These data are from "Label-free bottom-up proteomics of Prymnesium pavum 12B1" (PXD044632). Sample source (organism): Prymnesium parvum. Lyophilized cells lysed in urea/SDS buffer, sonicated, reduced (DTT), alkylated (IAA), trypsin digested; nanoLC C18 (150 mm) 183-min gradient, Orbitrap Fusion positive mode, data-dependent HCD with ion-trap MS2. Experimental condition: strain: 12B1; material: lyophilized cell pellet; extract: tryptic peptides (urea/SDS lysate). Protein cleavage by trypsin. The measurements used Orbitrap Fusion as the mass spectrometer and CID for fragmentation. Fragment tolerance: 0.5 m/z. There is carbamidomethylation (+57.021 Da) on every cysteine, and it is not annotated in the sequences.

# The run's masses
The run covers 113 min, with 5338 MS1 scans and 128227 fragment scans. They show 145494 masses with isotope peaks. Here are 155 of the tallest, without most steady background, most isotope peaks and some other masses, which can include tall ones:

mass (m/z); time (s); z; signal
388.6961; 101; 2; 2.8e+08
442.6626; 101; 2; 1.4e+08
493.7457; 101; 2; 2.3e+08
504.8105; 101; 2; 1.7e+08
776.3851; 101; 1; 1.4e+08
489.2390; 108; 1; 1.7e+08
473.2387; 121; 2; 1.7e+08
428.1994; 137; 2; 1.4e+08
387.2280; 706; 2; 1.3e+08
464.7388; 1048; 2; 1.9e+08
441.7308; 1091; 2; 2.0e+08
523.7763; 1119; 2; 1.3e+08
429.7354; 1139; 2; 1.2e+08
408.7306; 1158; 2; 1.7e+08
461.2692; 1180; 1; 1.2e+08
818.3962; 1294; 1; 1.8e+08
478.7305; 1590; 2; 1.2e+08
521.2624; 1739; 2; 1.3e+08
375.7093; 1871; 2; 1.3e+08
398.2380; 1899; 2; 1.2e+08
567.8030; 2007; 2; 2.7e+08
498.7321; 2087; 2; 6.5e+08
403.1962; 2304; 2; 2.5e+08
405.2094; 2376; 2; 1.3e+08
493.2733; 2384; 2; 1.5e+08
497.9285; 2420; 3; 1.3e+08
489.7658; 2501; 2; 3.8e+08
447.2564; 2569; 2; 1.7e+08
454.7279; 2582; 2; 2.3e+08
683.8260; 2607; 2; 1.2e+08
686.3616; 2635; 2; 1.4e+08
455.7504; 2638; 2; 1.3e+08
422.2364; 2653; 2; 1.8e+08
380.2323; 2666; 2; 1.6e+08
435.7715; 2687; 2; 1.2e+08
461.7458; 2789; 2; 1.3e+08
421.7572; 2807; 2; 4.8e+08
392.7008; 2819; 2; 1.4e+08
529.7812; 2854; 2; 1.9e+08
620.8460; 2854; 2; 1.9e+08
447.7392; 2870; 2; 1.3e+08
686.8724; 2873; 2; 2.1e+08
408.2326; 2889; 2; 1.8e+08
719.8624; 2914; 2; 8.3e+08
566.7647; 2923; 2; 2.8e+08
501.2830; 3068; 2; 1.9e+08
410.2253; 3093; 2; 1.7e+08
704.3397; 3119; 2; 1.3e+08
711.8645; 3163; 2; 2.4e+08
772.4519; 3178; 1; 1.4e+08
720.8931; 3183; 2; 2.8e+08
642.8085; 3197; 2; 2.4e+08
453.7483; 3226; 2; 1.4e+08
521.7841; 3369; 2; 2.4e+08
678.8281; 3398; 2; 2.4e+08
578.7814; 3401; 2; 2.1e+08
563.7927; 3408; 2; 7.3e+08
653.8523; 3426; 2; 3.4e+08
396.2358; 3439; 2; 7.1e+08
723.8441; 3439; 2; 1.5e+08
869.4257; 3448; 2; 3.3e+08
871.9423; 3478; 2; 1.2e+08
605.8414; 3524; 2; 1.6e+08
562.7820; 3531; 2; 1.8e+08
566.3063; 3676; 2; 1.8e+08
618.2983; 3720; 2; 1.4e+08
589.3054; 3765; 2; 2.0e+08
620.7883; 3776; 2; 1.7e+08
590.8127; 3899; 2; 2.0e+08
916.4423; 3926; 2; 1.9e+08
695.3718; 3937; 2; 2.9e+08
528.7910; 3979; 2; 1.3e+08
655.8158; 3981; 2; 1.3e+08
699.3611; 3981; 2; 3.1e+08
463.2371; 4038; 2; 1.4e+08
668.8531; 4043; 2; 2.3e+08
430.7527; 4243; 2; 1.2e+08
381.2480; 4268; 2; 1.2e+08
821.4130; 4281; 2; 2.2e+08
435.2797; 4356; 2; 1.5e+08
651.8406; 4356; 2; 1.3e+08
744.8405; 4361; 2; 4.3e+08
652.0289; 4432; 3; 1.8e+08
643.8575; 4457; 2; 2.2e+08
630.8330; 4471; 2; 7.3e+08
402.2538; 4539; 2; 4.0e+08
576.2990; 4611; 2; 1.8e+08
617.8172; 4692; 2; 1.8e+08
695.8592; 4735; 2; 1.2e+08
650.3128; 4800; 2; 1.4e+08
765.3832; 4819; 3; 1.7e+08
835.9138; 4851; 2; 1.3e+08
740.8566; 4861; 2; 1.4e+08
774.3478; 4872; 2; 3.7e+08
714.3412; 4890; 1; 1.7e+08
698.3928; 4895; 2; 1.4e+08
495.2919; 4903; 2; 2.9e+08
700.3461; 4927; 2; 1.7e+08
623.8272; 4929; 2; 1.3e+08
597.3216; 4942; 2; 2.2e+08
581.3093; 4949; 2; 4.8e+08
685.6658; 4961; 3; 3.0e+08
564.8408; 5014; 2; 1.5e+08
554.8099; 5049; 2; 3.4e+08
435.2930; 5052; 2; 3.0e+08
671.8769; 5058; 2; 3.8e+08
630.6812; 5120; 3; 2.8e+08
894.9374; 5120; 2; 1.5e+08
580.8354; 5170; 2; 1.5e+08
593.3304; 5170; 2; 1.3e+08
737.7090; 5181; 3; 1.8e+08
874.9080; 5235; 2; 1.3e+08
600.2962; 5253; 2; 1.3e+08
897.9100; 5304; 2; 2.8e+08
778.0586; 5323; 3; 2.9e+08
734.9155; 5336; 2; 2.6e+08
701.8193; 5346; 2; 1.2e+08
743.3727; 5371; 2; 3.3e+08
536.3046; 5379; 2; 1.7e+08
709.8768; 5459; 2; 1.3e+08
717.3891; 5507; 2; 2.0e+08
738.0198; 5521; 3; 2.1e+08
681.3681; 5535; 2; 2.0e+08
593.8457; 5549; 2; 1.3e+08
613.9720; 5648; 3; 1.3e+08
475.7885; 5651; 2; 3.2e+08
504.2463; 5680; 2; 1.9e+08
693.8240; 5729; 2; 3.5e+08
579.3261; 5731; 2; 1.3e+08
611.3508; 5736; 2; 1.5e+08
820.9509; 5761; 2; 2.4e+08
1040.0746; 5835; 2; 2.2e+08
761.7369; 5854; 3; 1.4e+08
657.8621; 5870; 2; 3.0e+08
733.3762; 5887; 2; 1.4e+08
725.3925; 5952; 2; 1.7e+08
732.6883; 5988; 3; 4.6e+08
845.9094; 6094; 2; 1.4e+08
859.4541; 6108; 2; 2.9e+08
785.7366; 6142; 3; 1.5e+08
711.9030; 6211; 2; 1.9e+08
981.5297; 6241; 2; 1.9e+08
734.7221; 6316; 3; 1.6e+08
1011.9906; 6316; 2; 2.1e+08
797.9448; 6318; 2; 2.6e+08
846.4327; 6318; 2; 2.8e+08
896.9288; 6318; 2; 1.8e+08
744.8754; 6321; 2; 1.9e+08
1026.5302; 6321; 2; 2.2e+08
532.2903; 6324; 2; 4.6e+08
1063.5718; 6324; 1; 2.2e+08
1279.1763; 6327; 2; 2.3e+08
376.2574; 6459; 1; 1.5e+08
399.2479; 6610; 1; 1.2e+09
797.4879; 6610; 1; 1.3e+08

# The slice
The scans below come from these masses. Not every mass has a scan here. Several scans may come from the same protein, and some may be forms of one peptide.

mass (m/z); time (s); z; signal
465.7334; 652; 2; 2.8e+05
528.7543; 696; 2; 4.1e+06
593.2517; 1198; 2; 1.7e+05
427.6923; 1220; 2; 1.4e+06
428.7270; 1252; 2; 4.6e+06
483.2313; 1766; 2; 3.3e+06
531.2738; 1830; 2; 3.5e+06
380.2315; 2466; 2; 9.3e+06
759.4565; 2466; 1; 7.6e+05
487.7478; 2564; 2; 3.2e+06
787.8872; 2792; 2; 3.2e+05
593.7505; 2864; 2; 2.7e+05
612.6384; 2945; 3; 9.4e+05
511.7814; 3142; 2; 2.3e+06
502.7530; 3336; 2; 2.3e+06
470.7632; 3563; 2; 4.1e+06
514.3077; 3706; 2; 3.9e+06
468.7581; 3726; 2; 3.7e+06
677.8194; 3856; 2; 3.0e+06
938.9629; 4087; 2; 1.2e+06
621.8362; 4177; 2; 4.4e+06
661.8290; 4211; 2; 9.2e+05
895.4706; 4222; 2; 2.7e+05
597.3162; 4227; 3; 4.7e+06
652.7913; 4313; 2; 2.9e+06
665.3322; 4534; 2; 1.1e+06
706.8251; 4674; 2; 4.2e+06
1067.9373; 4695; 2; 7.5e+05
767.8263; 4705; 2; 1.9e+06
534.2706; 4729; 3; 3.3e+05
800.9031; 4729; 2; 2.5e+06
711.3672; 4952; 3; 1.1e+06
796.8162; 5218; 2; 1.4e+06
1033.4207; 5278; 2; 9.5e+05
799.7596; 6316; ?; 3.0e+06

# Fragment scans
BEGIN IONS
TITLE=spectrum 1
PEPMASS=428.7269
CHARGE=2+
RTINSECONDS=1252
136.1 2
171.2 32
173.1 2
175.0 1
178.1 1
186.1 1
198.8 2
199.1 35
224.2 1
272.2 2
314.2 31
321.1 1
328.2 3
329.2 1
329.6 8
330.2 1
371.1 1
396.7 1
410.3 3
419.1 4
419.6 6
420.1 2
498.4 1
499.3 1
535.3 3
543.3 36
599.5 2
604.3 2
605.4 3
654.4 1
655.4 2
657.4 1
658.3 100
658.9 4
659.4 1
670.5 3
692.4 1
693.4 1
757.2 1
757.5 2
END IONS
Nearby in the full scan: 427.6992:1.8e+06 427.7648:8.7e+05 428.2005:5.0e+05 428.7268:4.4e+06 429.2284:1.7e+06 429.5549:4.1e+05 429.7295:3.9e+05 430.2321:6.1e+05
What each peak is: a2 171.2; b2 199.1; b3 314.2; y6++ 329.6; prec-H2O++ 419.6; y5 543.3; y6 658.3
Call: VVDPEAAR
Match confidence: 95%

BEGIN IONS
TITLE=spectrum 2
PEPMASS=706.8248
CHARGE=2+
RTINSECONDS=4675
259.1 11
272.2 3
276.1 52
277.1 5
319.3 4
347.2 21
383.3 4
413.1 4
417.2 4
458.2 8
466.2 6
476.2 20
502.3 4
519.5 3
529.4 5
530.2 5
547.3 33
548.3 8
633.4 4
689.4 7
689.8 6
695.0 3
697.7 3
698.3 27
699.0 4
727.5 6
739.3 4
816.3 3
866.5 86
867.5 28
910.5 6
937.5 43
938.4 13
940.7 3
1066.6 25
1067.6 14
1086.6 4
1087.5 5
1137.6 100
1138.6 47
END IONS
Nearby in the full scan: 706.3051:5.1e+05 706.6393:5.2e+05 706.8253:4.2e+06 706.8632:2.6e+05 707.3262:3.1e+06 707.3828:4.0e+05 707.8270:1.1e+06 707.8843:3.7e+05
What each peak is: b2-NH3 259.1; b2 276.1; b3 347.2; b4-H2O 458.2; y4 466.2; b4 476.2; b5-H2O 529.4; b5 547.3; b5 isotope 548.3; y12++ 633.4; b8 816.3; y8 866.5; y8 isotope 867.5; y9 937.5; y9 isotope 938.4; y10 1066.6; y10 isotope 1067.6; y11 1137.6; y11 isotope 1138.6
Call: FQAEAPATMFGDK
Match confidence: 99%

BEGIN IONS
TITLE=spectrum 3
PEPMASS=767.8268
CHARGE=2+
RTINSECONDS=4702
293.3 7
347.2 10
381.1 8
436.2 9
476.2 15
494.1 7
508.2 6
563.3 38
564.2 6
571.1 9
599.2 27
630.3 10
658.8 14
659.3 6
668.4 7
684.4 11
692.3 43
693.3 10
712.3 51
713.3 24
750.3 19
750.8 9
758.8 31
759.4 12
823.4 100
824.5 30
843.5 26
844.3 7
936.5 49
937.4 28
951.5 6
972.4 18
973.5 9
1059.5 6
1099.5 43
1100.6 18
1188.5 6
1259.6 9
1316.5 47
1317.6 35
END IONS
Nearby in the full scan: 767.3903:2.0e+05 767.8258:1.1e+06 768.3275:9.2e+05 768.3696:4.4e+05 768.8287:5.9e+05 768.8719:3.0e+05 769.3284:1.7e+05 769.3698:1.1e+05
What each peak is: y3 347.2; b4 436.2; y4 476.2; y5 563.3; y5 isotope 564.2; b5 599.2; y10++ 630.3; y11++ 658.8; a6 684.4; y6 692.3; y6 isotope 693.3; b6 712.3; b6 isotope 713.3; prec-H2O++ 758.8; y7 823.4; y7 isotope 824.5; b7 843.5; b7 isotope 844.3; y8 936.5; y8 isotope 937.4; b8 972.4; b8 isotope 973.5; b9 1059.5; y9 1099.5; y9 isotope 1100.6; b10 1188.5; y10 1259.6; y11 1316.5
Call: AFGCYIMESEEAK
Match confidence: 99%

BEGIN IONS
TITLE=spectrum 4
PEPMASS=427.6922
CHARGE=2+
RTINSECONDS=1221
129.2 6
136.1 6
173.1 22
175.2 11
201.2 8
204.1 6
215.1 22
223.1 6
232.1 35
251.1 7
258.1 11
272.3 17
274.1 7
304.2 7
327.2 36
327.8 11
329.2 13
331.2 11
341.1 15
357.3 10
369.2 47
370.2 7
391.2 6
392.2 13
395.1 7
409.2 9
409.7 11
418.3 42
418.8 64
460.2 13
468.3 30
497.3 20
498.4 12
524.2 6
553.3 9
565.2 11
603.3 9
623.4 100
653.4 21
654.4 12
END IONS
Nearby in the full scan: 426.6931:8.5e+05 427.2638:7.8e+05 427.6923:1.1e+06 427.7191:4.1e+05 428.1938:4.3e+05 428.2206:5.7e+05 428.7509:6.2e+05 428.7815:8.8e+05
What each peak is: imm Y 136.1; y1 175.2; a2 204.1; b2 232.1; y2 274.1; y3 331.2; y6++ 392.2; b3 395.1; prec-H2O++ 418.8; y4 460.2; b4 524.2; y5 623.4
Call: ACYEGVR
Match confidence: 99%

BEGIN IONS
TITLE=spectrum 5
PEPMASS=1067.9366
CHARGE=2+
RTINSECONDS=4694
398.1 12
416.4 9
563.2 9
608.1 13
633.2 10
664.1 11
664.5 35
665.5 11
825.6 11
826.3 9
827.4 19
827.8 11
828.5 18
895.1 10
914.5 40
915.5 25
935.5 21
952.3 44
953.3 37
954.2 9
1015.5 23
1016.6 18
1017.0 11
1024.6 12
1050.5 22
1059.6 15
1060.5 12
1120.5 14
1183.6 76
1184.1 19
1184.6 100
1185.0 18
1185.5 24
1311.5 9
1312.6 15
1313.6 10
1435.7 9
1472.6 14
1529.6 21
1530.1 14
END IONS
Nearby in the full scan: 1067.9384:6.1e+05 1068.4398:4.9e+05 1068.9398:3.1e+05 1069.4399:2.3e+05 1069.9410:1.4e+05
What each peak is: nothing assigned
Call: unknown

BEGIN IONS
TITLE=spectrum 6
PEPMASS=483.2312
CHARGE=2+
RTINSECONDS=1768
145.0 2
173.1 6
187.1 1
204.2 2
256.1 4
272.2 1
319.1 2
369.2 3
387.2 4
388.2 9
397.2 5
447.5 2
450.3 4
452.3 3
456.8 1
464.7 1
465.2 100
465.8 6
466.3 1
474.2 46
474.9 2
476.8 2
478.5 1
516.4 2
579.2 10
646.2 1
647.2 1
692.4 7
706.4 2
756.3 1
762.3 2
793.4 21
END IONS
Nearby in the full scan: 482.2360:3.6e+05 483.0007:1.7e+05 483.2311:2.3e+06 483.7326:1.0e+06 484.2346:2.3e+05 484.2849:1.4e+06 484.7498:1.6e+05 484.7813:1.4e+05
What each peak is: b2 173.1; y2 204.2; b3-H2O 256.1; y3 319.1; b4-H2O 369.2; b4 387.2; y7-H2O++ 388.2; y7++ 397.2; y4 450.3; prec-H2O++ 474.2; y5 579.2; y6 692.4; b7 762.3; y7 793.4
Call: ATTIEMDGK
Match confidence: 99%

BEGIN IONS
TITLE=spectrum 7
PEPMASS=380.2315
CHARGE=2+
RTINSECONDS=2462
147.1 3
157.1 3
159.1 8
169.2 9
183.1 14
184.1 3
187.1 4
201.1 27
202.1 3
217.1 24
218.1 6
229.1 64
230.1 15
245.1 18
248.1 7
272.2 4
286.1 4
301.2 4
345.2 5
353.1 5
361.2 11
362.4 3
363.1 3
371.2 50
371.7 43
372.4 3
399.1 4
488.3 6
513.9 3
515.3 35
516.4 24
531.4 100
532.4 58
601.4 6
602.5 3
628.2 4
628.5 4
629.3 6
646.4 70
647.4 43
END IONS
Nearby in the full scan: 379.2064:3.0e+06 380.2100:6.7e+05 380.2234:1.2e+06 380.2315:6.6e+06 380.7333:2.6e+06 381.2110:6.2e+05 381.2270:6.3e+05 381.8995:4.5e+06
What each peak is: y1 147.1; a2 201.1; b2 229.1; y2 248.1; b3 286.1; y3 361.2; y3 isotope 362.4; prec-H2O++ 371.2; b4 399.1; y5 531.4; y6-NH3 629.3; y6 646.4
Call: IDGLITK
Match confidence: 99%

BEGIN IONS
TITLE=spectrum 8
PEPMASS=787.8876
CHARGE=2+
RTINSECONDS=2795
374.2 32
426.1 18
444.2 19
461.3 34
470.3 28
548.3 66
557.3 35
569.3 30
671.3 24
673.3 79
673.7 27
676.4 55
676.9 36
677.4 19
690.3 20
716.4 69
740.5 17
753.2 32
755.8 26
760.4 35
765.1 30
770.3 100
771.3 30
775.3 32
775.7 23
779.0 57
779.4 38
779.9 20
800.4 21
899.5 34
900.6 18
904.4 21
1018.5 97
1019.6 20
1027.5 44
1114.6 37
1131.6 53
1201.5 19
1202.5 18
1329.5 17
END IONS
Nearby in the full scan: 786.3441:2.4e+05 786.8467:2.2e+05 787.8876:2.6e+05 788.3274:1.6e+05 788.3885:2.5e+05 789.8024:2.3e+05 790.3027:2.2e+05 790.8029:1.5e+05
What each peak is: y4 374.2; b5-H2O 426.1; b5 444.2; y5 461.3; y6 548.3; b6 557.3; b7 671.3; y7 676.4; y8 775.3; prec-H2O++ 779.0; b8 800.4; b9 899.5; b9 isotope 900.6; y9 904.4; y10 1018.5; y10 isotope 1019.6; b10 1027.5; b11 1114.6; y11 1131.6; b12 1201.5; b12 isotope 1202.5
Call: ATEAALNEVQSSGAAR
Match confidence: 99%

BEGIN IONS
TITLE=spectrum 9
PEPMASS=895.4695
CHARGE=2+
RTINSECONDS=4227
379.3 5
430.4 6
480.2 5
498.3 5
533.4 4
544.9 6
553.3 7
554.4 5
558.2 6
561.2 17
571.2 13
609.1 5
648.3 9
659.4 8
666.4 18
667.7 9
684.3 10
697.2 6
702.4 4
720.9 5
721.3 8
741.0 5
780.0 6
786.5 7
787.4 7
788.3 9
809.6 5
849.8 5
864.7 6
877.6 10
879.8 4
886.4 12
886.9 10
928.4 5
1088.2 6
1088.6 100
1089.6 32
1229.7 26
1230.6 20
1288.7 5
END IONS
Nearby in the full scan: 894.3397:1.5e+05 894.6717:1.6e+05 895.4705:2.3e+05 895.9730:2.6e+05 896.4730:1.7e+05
What each peak is: y4 430.4; y11++ 544.9; y5 558.2; a5 561.2; b5-H2O 571.2; y6 659.4; b6-H2O 684.3; b6 702.4; y8-NH3 786.5; y15++ 788.3; y11 1088.6; y11 isotope 1089.6; y13 1288.7
Call: TLTWSIPSTSGTKPSAR
Match confidence: 90%

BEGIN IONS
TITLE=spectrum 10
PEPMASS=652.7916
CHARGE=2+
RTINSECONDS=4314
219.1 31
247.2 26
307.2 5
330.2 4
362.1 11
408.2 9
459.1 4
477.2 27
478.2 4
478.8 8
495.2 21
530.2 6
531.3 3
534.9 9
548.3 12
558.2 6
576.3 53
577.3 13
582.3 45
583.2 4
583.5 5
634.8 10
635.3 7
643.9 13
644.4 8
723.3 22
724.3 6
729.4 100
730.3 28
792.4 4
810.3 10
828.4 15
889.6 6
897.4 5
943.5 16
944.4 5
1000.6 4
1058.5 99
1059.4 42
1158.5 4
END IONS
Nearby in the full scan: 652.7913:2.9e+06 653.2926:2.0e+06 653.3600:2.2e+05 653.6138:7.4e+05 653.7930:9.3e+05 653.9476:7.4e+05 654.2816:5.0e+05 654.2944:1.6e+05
What each peak is: a2 219.1; b2 247.2; y2 307.2; b3 362.1; y3 408.2; b4-H2O 459.1; b4 477.2; y4 495.2; y9++ 530.2; a5 548.3; b5-H2O 558.2; b5 576.3; b5 isotope 577.3; y5 582.3; y5 isotope 583.2; prec-H2O++ 643.9; b6 723.3; b6 isotope 724.3; y6 729.4; y6 isotope 730.3; b7-H2O 792.4; b7 810.3; y7 828.4; b8 897.4; y8 943.5; y8 isotope 944.4; y9 1058.5; y9 isotope 1059.4; b10 1158.5
Call: FVDDVFSSTCK
Match confidence: 99%

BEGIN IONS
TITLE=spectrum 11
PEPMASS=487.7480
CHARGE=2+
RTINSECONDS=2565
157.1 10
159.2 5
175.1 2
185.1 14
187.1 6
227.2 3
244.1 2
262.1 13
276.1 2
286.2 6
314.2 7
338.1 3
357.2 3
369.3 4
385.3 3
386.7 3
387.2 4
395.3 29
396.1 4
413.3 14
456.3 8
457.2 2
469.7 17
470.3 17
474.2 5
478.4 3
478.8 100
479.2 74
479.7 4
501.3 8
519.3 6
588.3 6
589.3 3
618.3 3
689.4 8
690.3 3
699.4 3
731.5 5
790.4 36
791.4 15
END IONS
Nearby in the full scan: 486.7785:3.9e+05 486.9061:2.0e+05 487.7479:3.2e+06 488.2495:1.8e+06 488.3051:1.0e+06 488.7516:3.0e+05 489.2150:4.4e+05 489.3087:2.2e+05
What each peak is: a2 or y1-H2O 157.1; y1 175.1; b2 185.1; b3 286.2; y2 338.1; b4-H2O 369.3; b4 387.2; b5-H2O 456.3; b5-H2O isotope 457.2; b5 474.2; prec-H2O++ 478.8; y3 501.3; y4 588.3; y4 isotope 589.3; y5 689.4; y5 isotope 690.3; y6 790.4; y6 isotope 791.4
Call: ALTTSYYR
Match confidence: 99%

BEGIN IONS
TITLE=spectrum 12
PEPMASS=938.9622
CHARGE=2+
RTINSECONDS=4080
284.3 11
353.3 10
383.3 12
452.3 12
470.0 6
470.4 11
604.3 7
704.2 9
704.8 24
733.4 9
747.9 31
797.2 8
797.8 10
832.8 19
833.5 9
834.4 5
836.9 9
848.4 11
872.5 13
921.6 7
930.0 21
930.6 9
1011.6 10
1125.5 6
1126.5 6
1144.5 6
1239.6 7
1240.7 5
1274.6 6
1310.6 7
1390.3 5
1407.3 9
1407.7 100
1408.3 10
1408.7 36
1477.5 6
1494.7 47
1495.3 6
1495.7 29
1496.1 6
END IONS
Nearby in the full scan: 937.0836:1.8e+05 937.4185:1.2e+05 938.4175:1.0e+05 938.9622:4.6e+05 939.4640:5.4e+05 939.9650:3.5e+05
What each peak is: b3 284.3; b4 383.3; b5-H2O 452.3; b5 470.4; y6 604.3; y13++ 704.8; y7 733.4; y14++ 747.9; y15++ 797.8; y16++ 832.8; y8 848.4; prec-H2O++ 930.0; y9 or b10-H2O 1011.6; y10 1125.5; b11 1144.5; y11 1239.6; y11 isotope 1240.7; y12 1310.6; y13 1407.7; y14-NH3 1477.5; y14 1494.7
Call: IVAVSPANNYDEGTGELK
Match confidence: 99%

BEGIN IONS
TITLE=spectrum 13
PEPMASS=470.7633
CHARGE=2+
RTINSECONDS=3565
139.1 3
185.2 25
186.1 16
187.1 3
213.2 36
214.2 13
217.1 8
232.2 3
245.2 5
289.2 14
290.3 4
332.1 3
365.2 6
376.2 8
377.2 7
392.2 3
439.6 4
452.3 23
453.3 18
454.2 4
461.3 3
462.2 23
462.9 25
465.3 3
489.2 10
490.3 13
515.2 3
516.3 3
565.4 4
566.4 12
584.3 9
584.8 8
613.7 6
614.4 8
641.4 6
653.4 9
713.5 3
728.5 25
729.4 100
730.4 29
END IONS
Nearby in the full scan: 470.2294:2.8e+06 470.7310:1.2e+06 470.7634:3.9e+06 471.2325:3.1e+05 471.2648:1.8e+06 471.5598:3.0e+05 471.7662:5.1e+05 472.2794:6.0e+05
What each peak is: a2 185.2; b2 213.2; y2 232.2; y3 289.2; b3 376.2; y4 452.3; a4 461.3; y5 565.4; y6 728.5
Call: IVYLYGGR
Match confidence: 99%

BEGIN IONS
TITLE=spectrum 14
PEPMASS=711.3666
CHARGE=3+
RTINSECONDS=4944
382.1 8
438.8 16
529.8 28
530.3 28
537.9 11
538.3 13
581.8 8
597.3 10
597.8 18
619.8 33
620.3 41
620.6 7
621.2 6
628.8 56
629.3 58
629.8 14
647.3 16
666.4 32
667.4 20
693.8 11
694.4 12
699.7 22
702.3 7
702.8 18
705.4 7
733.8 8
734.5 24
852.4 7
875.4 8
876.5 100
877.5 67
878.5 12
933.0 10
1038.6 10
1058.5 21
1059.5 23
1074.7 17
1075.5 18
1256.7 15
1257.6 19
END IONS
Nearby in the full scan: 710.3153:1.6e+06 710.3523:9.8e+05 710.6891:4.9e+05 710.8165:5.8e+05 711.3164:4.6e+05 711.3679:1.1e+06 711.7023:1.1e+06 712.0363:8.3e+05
What each peak is: b7++ 382.1; b8++ 438.8; y10++ 529.8; b10++ 537.9; y12++ 629.3; b6 666.4; b14++ 693.8; prec-H2O+++ 705.4; y14++ 733.8; b8 876.5; b8 isotope 877.5; y10 1058.5; b10 1074.7; y12 1256.7
Call: LHSSQLPLPTPSGAYSTTFK
Match confidence: 90%

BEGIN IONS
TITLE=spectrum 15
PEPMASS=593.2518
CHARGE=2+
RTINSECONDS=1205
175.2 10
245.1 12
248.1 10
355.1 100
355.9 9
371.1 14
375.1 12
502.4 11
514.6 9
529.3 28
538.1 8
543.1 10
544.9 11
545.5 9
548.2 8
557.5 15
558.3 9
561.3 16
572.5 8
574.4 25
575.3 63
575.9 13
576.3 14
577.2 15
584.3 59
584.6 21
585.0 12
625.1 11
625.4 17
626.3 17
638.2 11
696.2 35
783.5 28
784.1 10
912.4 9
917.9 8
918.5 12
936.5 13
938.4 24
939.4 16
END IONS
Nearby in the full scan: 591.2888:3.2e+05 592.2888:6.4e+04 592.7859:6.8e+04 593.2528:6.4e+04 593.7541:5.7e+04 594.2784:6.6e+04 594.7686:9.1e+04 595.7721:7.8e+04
What each peak is: y1 175.2; y3 or a4 375.1; y9++ 514.6; y4 538.1; b6-H2O 543.1; b6 561.3; prec-H2O++ 584.3; y5 625.4; y6 696.2; y7 783.5; y8 912.4
Call: SADESASYEAR
Match confidence: 99%

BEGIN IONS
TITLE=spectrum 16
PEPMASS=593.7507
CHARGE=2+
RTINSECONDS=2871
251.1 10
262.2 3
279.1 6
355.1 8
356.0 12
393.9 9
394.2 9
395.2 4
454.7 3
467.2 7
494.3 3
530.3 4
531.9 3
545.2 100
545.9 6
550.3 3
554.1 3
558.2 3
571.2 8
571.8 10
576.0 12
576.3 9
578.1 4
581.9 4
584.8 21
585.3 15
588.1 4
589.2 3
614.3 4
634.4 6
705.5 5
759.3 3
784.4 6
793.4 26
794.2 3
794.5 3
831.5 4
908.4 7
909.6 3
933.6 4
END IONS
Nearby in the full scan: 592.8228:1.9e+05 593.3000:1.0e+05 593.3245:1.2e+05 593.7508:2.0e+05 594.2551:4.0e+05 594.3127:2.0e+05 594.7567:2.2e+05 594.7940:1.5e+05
What each peak is: a2 251.1; b2 279.1; b3 394.2; y8++ 454.7; prec-H2O++ 584.8; y7 793.4; y7 isotope 794.2; y8 908.4; y8 isotope 909.6
Call: DYDPDGSYVR
Match confidence: 60%
Alternative assignments: none of these [40%]

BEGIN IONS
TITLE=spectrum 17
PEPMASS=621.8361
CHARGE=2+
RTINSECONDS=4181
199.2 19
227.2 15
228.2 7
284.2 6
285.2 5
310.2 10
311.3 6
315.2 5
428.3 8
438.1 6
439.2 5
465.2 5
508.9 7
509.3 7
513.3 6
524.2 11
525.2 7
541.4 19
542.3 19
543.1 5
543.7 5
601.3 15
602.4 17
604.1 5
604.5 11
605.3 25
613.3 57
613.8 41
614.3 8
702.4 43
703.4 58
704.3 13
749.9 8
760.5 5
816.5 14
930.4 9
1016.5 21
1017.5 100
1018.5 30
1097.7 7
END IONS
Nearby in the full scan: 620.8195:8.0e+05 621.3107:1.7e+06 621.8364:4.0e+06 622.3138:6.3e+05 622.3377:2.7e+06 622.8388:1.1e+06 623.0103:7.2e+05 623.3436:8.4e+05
What each peak is: a2 199.2; b2 227.2; y2 310.2; b4 428.3; y3 438.1; y7++ 465.2; y8++ 508.9; a5 513.3; b5-NH3 524.2; b5 541.4; y4 601.3; prec-NH3++ 613.8; y5 702.4; y8 1016.5
Call: LLSNITYQYK
Match confidence: 99%

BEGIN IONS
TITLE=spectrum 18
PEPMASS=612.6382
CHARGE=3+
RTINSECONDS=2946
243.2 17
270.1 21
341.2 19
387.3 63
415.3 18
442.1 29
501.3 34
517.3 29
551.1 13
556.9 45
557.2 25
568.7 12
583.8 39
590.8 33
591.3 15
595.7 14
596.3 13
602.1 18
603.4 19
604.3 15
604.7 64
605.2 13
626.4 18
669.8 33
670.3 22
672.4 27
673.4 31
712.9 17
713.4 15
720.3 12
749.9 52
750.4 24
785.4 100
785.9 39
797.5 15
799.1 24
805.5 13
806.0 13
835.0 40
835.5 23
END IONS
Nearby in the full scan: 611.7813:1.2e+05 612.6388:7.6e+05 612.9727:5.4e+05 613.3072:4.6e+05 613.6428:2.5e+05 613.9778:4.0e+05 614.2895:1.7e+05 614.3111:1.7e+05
What each peak is: nothing assigned
Call: not identified

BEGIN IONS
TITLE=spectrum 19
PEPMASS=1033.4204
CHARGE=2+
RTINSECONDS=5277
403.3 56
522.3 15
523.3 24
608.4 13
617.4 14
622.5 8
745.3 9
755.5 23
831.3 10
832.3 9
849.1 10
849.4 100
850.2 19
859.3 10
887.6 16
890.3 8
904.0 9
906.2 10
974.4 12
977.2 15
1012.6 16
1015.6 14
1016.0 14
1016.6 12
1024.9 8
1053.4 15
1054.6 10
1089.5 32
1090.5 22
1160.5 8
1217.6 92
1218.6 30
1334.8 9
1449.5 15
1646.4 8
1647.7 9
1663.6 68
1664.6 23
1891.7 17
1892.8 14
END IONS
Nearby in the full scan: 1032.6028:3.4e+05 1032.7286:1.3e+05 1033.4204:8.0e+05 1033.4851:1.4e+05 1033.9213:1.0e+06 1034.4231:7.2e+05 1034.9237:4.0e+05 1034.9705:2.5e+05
What each peak is: y3 403.3; y5 617.4; y6 745.3; b7-H2O 831.3; b7 849.4; y7 859.3; b8 906.2; y8 974.4; b9 977.2; y9 1089.5; y9 isotope 1090.5; y10 1160.5; y11 1217.6; y11 isotope 1218.6; b13 1449.5; b15 1663.6; b15 isotope 1664.6; b17 1891.7; y17 1892.8
Call: [+42.0106]-MMDSDNLGADDNQDVEVR
Match confidence: 99%

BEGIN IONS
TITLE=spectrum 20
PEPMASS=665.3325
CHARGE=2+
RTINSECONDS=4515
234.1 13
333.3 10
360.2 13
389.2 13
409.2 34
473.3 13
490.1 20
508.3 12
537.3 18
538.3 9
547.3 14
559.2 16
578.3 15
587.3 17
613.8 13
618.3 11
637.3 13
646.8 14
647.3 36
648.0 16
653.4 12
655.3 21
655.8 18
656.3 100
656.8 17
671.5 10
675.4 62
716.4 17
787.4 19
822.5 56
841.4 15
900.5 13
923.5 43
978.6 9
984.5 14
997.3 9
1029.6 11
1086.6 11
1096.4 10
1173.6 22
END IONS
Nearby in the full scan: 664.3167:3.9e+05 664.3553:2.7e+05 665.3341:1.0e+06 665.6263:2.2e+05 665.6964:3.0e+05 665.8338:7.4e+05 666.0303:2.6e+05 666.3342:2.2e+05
What each peak is: y2 234.1; y3 333.3; b4-H2O 389.2; b5 508.3; y5 547.3; y11++ 587.3; y6 618.3; b6-H2O 637.3; b6 655.3; prec-H2O++ 656.3; y7 675.4; y8 822.5; y9 923.5; y10 1086.6; y11 1173.6
Call: GVSYTFGADVVSK
Match confidence: 99%

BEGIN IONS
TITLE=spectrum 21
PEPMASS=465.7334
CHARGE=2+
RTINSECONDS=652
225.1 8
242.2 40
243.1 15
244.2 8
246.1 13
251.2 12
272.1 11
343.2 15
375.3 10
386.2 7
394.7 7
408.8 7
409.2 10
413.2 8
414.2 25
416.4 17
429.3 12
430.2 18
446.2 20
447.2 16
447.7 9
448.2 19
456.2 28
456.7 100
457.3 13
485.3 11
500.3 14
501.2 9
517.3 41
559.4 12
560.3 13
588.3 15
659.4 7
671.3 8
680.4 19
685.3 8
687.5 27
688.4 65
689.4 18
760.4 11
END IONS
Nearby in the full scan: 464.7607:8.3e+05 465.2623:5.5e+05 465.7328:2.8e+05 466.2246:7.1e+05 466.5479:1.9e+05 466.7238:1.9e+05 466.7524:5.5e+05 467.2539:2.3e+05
What each peak is: y2 246.1; b3 272.1; b4 343.2; y3 375.3; y8++ 394.7; b5 414.2; y9++ 430.2; y4 446.2; prec-H2O++ 456.7; b6 485.3; y5-NH3 500.3; y5 517.3; y6 588.3; y7 659.4; b8 685.3
Call: AAEAAAAEAR
Match confidence: 98%

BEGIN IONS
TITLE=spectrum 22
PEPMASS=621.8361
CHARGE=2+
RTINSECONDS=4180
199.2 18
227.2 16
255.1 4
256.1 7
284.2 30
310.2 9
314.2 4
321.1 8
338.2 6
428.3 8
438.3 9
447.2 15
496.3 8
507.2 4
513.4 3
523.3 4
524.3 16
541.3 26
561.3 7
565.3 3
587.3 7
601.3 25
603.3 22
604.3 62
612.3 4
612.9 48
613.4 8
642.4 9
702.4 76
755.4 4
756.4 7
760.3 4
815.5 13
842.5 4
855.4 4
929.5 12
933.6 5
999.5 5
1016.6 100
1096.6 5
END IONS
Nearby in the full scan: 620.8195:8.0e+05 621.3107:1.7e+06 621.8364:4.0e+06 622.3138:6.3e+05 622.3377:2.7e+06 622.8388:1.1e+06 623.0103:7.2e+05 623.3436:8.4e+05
The same precursor as scan 17 and at about the same time. The peaks in common include that scan's b2, b4, b5, y2, y3, y4, y5 and y8.
What each peak is: a2 199.2; b2 227.2; y2 310.2; b3 314.2; b4 428.3; y3 438.3; a5 513.4; b5-H2O 523.3; b5-NH3 524.3; b5 541.3; y9++ 565.3; y4 601.3; prec-H2O++ 612.9; b6 642.4; y5 702.4; y6 815.5; y7 929.5; b8 933.6; y8-NH3 999.5; y8 1016.6; b9 1096.6
Call: LLSNITYQYK
Match confidence: 99%

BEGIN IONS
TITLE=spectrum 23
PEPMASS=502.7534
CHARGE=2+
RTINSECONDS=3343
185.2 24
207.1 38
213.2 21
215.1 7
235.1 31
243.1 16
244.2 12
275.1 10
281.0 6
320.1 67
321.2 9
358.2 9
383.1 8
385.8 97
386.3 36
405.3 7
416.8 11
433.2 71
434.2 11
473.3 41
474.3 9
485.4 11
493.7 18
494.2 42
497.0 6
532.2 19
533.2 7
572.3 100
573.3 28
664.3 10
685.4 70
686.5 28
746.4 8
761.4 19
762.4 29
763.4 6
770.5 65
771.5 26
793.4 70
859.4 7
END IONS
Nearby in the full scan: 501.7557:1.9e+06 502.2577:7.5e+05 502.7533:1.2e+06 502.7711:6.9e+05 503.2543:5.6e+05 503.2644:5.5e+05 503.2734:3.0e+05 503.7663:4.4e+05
What each peak is: y2 244.2; b3 320.1; y3 358.2; a4 405.3; y7++ 416.8; b4 433.2; b4 isotope 434.2; y4 473.3; y4 isotope 474.3; prec-H2O++ 494.2; b5 532.2; b5 isotope 533.2; y5 572.3; y5 isotope 573.3; y6 685.4; y6 isotope 686.5; b7 761.4
Call: DGFIVDNPK
Match confidence: 99%

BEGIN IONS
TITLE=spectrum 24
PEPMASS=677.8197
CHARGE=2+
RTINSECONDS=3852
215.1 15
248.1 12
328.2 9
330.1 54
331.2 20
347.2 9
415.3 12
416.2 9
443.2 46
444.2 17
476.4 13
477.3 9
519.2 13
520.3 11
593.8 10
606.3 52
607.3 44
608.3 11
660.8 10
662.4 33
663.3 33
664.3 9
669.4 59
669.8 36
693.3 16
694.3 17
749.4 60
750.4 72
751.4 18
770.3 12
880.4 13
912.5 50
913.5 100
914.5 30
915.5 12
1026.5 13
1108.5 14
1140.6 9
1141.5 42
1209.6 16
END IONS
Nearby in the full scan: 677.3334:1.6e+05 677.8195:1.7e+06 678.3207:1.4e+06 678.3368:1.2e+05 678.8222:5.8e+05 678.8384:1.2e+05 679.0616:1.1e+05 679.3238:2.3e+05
What each peak is: b2 215.1; y2 248.1; b3 330.1; y3 347.2; a4 415.3; b4 443.2; b4 isotope 444.2; y4 476.4; b5 606.3; y6 662.4; b6 693.3; y7 749.4; b7 750.4; b7 isotope 751.4; y8 912.5; y10 1140.6
Call: DVDLYSGEEVTK
Match confidence: 99%

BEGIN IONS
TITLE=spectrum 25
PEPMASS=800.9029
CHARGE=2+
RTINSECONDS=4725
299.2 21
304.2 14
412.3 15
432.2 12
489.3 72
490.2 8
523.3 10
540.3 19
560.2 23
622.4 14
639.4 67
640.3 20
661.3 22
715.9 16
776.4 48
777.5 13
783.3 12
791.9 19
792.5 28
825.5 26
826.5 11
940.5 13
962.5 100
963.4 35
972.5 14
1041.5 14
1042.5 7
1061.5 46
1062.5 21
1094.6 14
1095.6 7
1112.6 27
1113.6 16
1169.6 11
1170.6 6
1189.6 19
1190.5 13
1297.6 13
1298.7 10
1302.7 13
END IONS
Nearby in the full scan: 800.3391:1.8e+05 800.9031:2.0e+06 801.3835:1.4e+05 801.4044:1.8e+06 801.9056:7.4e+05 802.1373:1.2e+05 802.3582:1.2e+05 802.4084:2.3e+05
What each peak is: b3 299.2; y2 304.2; b4 412.3; y3 432.2; y4 489.3; y4 isotope 490.2; b5-NH3 523.3; b5 540.3; y5 560.2; b6-NH3 622.4; b6 639.4; b6 isotope 640.3; y6 661.3; y12++ 715.9; y7 776.4; y7 isotope 777.5; prec-H2O++ 791.9; b7 825.5; b7 isotope 826.5; b8 940.5; y8 962.5; y8 isotope 963.4; b9 1041.5; b9 isotope 1042.5; y9 1061.5; y9 isotope 1062.5; b10-H2O 1094.6; b10 1112.6; b10 isotope 1113.6; b11 1169.6; b11 isotope 1170.6; y10 1189.6; y10 isotope 1190.5; b12 1297.6; b12 isotope 1298.7; y11 1302.7
Call: AVQLQVWDTAGQER
Match confidence: 99%

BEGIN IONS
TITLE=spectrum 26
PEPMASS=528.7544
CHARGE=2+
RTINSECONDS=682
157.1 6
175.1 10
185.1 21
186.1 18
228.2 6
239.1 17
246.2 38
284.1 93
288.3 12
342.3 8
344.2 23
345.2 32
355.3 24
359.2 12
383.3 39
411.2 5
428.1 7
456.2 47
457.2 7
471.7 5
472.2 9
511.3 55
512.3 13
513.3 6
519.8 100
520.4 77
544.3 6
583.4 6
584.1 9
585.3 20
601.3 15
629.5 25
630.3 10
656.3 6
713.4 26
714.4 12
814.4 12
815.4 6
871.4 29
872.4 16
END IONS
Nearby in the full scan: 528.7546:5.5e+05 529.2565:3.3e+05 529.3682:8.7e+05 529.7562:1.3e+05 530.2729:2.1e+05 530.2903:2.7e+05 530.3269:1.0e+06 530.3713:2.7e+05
What each peak is: y1-H2O 157.1; y1 175.1; b2 186.1; y5-H2O++ 284.1; y3-NH3 342.3; b4 344.2; y3 359.2; b5-H2O 383.3; y4 456.2; y4 isotope 457.2; y10++ 471.7; b6 472.2; prec-H2O++ 519.8; b7-NH3 584.1; y5 585.3; b7 601.3; y6 656.3; y7 713.4; y7 isotope 714.4; y8 814.4; y8 isotope 815.4; y9 871.4; y9 isotope 872.4
Call: NAGTGAEPSPR
Match confidence: 99%

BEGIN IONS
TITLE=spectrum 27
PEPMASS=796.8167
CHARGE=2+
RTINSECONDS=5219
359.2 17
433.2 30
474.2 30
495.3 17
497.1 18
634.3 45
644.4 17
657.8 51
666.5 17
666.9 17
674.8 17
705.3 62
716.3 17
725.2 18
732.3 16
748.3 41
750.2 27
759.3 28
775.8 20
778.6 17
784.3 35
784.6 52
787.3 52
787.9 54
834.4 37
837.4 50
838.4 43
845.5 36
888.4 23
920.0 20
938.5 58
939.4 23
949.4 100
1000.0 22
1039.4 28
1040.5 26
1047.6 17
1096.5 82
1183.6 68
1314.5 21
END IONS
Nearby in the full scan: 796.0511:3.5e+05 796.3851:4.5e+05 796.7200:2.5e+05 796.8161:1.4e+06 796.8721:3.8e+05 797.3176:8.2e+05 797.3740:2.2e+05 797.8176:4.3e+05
What each peak is: y3 359.2; y4 474.2; b4 497.1; y5 634.3; b5 644.4; y11++ 657.8; y6 705.3; b6 759.3; prec-H2O++ 787.9; y7 834.4; b7 888.4; y8 949.4; y9 1096.5; y10 1183.6; y11 1314.5
Call: YDMSFDEACDLAR
Match confidence: 99%

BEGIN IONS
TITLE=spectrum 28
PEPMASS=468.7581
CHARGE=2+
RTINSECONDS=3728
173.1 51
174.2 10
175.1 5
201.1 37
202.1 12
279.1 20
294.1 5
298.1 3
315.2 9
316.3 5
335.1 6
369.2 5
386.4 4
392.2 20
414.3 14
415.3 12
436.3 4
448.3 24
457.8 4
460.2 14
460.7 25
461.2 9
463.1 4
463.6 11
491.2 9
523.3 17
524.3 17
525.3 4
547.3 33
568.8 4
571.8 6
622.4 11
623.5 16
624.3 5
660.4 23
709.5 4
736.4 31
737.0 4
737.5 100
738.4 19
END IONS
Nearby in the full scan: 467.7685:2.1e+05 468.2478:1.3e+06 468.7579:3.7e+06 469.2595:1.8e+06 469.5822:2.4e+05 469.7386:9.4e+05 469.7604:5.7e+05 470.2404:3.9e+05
What each peak is: a2 173.1; b2 201.1; y2 294.1; b3-NH3 298.1; b3 315.2; b4 414.3; y4 436.3; y5 523.3; y6 622.4; y7 736.4
Call: SLNVSAAFK
Match confidence: 99%

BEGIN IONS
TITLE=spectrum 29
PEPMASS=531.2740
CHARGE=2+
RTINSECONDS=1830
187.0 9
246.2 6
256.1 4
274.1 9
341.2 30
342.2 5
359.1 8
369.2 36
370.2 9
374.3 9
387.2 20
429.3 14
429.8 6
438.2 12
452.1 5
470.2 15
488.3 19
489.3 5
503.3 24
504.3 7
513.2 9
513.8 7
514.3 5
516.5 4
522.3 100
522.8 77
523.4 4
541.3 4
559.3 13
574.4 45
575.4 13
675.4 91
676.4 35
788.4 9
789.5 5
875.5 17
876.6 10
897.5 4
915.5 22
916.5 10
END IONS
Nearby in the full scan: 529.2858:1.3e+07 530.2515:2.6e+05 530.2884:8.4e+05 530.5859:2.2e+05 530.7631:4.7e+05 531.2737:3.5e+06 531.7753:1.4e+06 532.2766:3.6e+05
What each peak is: b2 187.0; b3-H2O 256.1; b3 274.1; a4 359.1; b4-H2O 369.2; b4-H2O isotope 370.2; y3 374.3; b4 387.2; y8-H2O++ 429.3; y8++ 438.2; b5-H2O 470.2; b5 488.3; b5 isotope 489.3; y4 503.3; y4 isotope 504.3; prec-H2O++ 522.3; b6-H2O 541.3; b6 559.3; y5 574.4; y5 isotope 575.4; y6 675.4; y6 isotope 676.4; y7 788.4; y7 isotope 789.5; y8 875.5; y8 isotope 876.6; b9-H2O 897.5; b9 915.5; b9 isotope 916.5
Call: ADSLTAEQVK
Match confidence: 99%

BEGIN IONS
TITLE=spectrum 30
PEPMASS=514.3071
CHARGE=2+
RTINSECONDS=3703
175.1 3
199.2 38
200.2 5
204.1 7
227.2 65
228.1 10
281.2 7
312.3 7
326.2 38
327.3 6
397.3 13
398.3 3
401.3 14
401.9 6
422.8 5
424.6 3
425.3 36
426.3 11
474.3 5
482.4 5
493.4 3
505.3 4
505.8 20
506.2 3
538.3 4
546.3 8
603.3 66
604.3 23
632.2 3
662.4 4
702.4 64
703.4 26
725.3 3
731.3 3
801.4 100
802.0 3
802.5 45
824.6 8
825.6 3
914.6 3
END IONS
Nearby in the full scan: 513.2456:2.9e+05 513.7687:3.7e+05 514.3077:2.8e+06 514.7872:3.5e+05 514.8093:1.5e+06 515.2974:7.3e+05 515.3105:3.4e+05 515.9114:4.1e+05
What each peak is: a2 199.2; y2 204.1; b2 227.2; b3 326.2; a4 397.3; y9++ 401.3; b4 425.3; b4 isotope 426.3; b5 482.4; y6 546.3; y7 603.3; y7 isotope 604.3; y8 702.4; y8 isotope 703.4; b8 725.3; y9 801.4; b9 824.6; b9 isotope 825.6; y10 914.6
Call: LLVVGDAGVGK
Match confidence: 99%

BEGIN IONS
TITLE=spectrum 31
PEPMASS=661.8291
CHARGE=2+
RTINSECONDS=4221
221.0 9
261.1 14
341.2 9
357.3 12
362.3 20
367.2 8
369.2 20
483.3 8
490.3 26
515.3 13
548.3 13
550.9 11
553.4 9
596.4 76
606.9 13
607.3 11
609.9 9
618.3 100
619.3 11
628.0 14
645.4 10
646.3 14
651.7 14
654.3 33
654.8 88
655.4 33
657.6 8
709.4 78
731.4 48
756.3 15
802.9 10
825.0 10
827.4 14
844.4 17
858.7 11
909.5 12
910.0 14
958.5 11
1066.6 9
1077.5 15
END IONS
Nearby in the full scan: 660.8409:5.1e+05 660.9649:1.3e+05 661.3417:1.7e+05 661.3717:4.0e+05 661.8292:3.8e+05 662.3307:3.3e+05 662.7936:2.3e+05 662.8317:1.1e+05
What each peak is: nothing assigned
Call: no reliable match

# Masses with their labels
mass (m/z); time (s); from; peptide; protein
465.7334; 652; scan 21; AAEAAAAEAR; Uncharacterized protein (A0AB34JBN0)
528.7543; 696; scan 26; NAGTGAEPSPR; Attractin/MKLN-like beta-propeller domain-containing protein (A0AB34IQQ6)
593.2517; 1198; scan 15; SADESASYEAR; Uncharacterized protein (A0AB34JBN0)
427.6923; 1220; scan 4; ACYEGVR; Peptidase M3A/M3B catalytic domain-containing protein (A0AB34J586)
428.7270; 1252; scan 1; VVDPEAAR; Attractin/MKLN-like beta-propeller domain-containing protein (A0AB34IQQ6)
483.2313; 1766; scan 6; ATTIEMDGK; Attractin/MKLN-like beta-propeller domain-containing protein (A0AB34IQQ6)
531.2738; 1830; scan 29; ADSLTAEQVK; Peptidase M3A/M3B catalytic domain-containing protein (A0AB34J586)
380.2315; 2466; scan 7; IDGLITK; Serine/threonine-protein phosphatase (A0AB34K6N6)
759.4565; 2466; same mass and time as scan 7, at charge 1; IDGLITK; Serine/threonine-protein phosphatase (A0AB34K6N6)
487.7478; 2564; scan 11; ALTTSYYR; Attractin/MKLN-like beta-propeller domain-containing protein (A0AB34IQQ6)
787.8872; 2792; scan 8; ATEAALNEVQSSGAAR; Uncharacterized protein (A0AB34JBN0)
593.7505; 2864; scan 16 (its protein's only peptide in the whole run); DYDPDGSYVR (uncertain); Cryptochrome DASH (A0AB34K4K4), if the peptide is right (rests on one peptide)
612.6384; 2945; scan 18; unlabelled; -
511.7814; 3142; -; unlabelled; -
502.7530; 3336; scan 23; DGFIVDNPK; Peptidase M3A/M3B catalytic domain-containing protein (A0AB34J586)
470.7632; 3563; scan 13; IVYLYGGR; Attractin/MKLN-like beta-propeller domain-containing protein (A0AB34IQQ6)
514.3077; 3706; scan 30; LLVVGDAGVGK; Attractin/MKLN-like beta-propeller domain-containing protein (A0AB34IQQ6)
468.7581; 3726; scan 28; SLNVSAAFK; Attractin/MKLN-like beta-propeller domain-containing protein (A0AB34IQQ6)
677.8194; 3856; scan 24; DVDLYSGEEVTK; Attractin/MKLN-like beta-propeller domain-containing protein (A0AB34IQQ6)
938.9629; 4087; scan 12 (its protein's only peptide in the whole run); IVAVSPANNYDEGTGELK; Small ribosomal subunit protein mS35 mitochondrial conserved domain-containing protein (A0AB34JZF4) (rests on one peptide)
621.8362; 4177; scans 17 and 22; LLSNITYQYK; Proteasome subunit beta (A0AB34JJ72)
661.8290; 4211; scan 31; unlabelled; -
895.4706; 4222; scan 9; TLTWSIPSTSGTKPSAR; Attractin/MKLN-like beta-propeller domain-containing protein (A0AB34IQQ6)
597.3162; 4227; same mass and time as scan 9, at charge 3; TLTWSIPSTSGTKPSAR; Attractin/MKLN-like beta-propeller domain-containing protein (A0AB34IQQ6)
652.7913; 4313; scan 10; FVDDVFSSTCK; Attractin/MKLN-like beta-propeller domain-containing protein (A0AB34IQQ6)
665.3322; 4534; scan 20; GVSYTFGADVVSK; Serine/threonine-protein phosphatase (A0AB34K6N6)
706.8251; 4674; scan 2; FQAEAPATMFGDK; Attractin/MKLN-like beta-propeller domain-containing protein (A0AB34IQQ6)
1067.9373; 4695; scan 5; unlabelled; -
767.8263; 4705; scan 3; AFGCYIMESEEAK; Peptidase M3A/M3B catalytic domain-containing protein (A0AB34J586)
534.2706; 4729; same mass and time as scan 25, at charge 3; AVQLQVWDTAGQER; Attractin/MKLN-like beta-propeller domain-containing protein (A0AB34IQQ6)
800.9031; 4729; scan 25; AVQLQVWDTAGQER; Attractin/MKLN-like beta-propeller domain-containing protein (A0AB34IQQ6)
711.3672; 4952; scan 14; LHSSQLPLPTPSGAYSTTFK; Attractin/MKLN-like beta-propeller domain-containing protein (A0AB34IQQ6)
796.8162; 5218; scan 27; YDMSFDEACDLAR; Proteasome subunit beta (A0AB34JJ72)
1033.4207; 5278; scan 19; [+42.0106]-MMDSDNLGADDNQDVEVR; Attractin/MKLN-like beta-propeller domain-containing protein (A0AB34IQQ6)
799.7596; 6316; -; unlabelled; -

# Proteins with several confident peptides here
- Scans 1, 2, 6, 9, 10, 11, 13, 14, 19, 24, 25, 26, 28 and 30: 14 peptides of Attractin/MKLN-like beta-propeller domain-containing protein (AB1Y20_010419, A0AB34IQQ6). These scans cover residues 1-18, 47-54, 114-126, 206-222, 288-298, 402-432, 439-449, 458-480, 483-490, 516-527, 541-548 and 566-574 of its 616 residues.
- Scans 3, 4, 23 and 29: 4 peptides of Peptidase M3A/M3B catalytic domain-containing protein (AB1Y20_004983, A0AB34J586). These scans cover residues 121-130, 138-150, 203-209 and 551-559 of its 677 residues.
- Scans 7 and 20: 2 peptides of Serine/threonine-protein phosphatase (AB1Y20_009708, A0AB34K6N6). These scans cover residues 39-45 and 252-264 of its 349 residues.
- Scans 8, 15 and 21: 3 peptides of Uncharacterized protein (AB1Y20_002735, A0AB34JBN0). These scans cover residues 698-707, 920-935 and 1395-1405 of its 1782 residues.
- Scans 17, 22 and 27: 2 peptides of Proteasome subunit beta (AB1Y20_021105, A0AB34JJ72). These scans cover residues 137-146 and 200-212 of its 264 residues.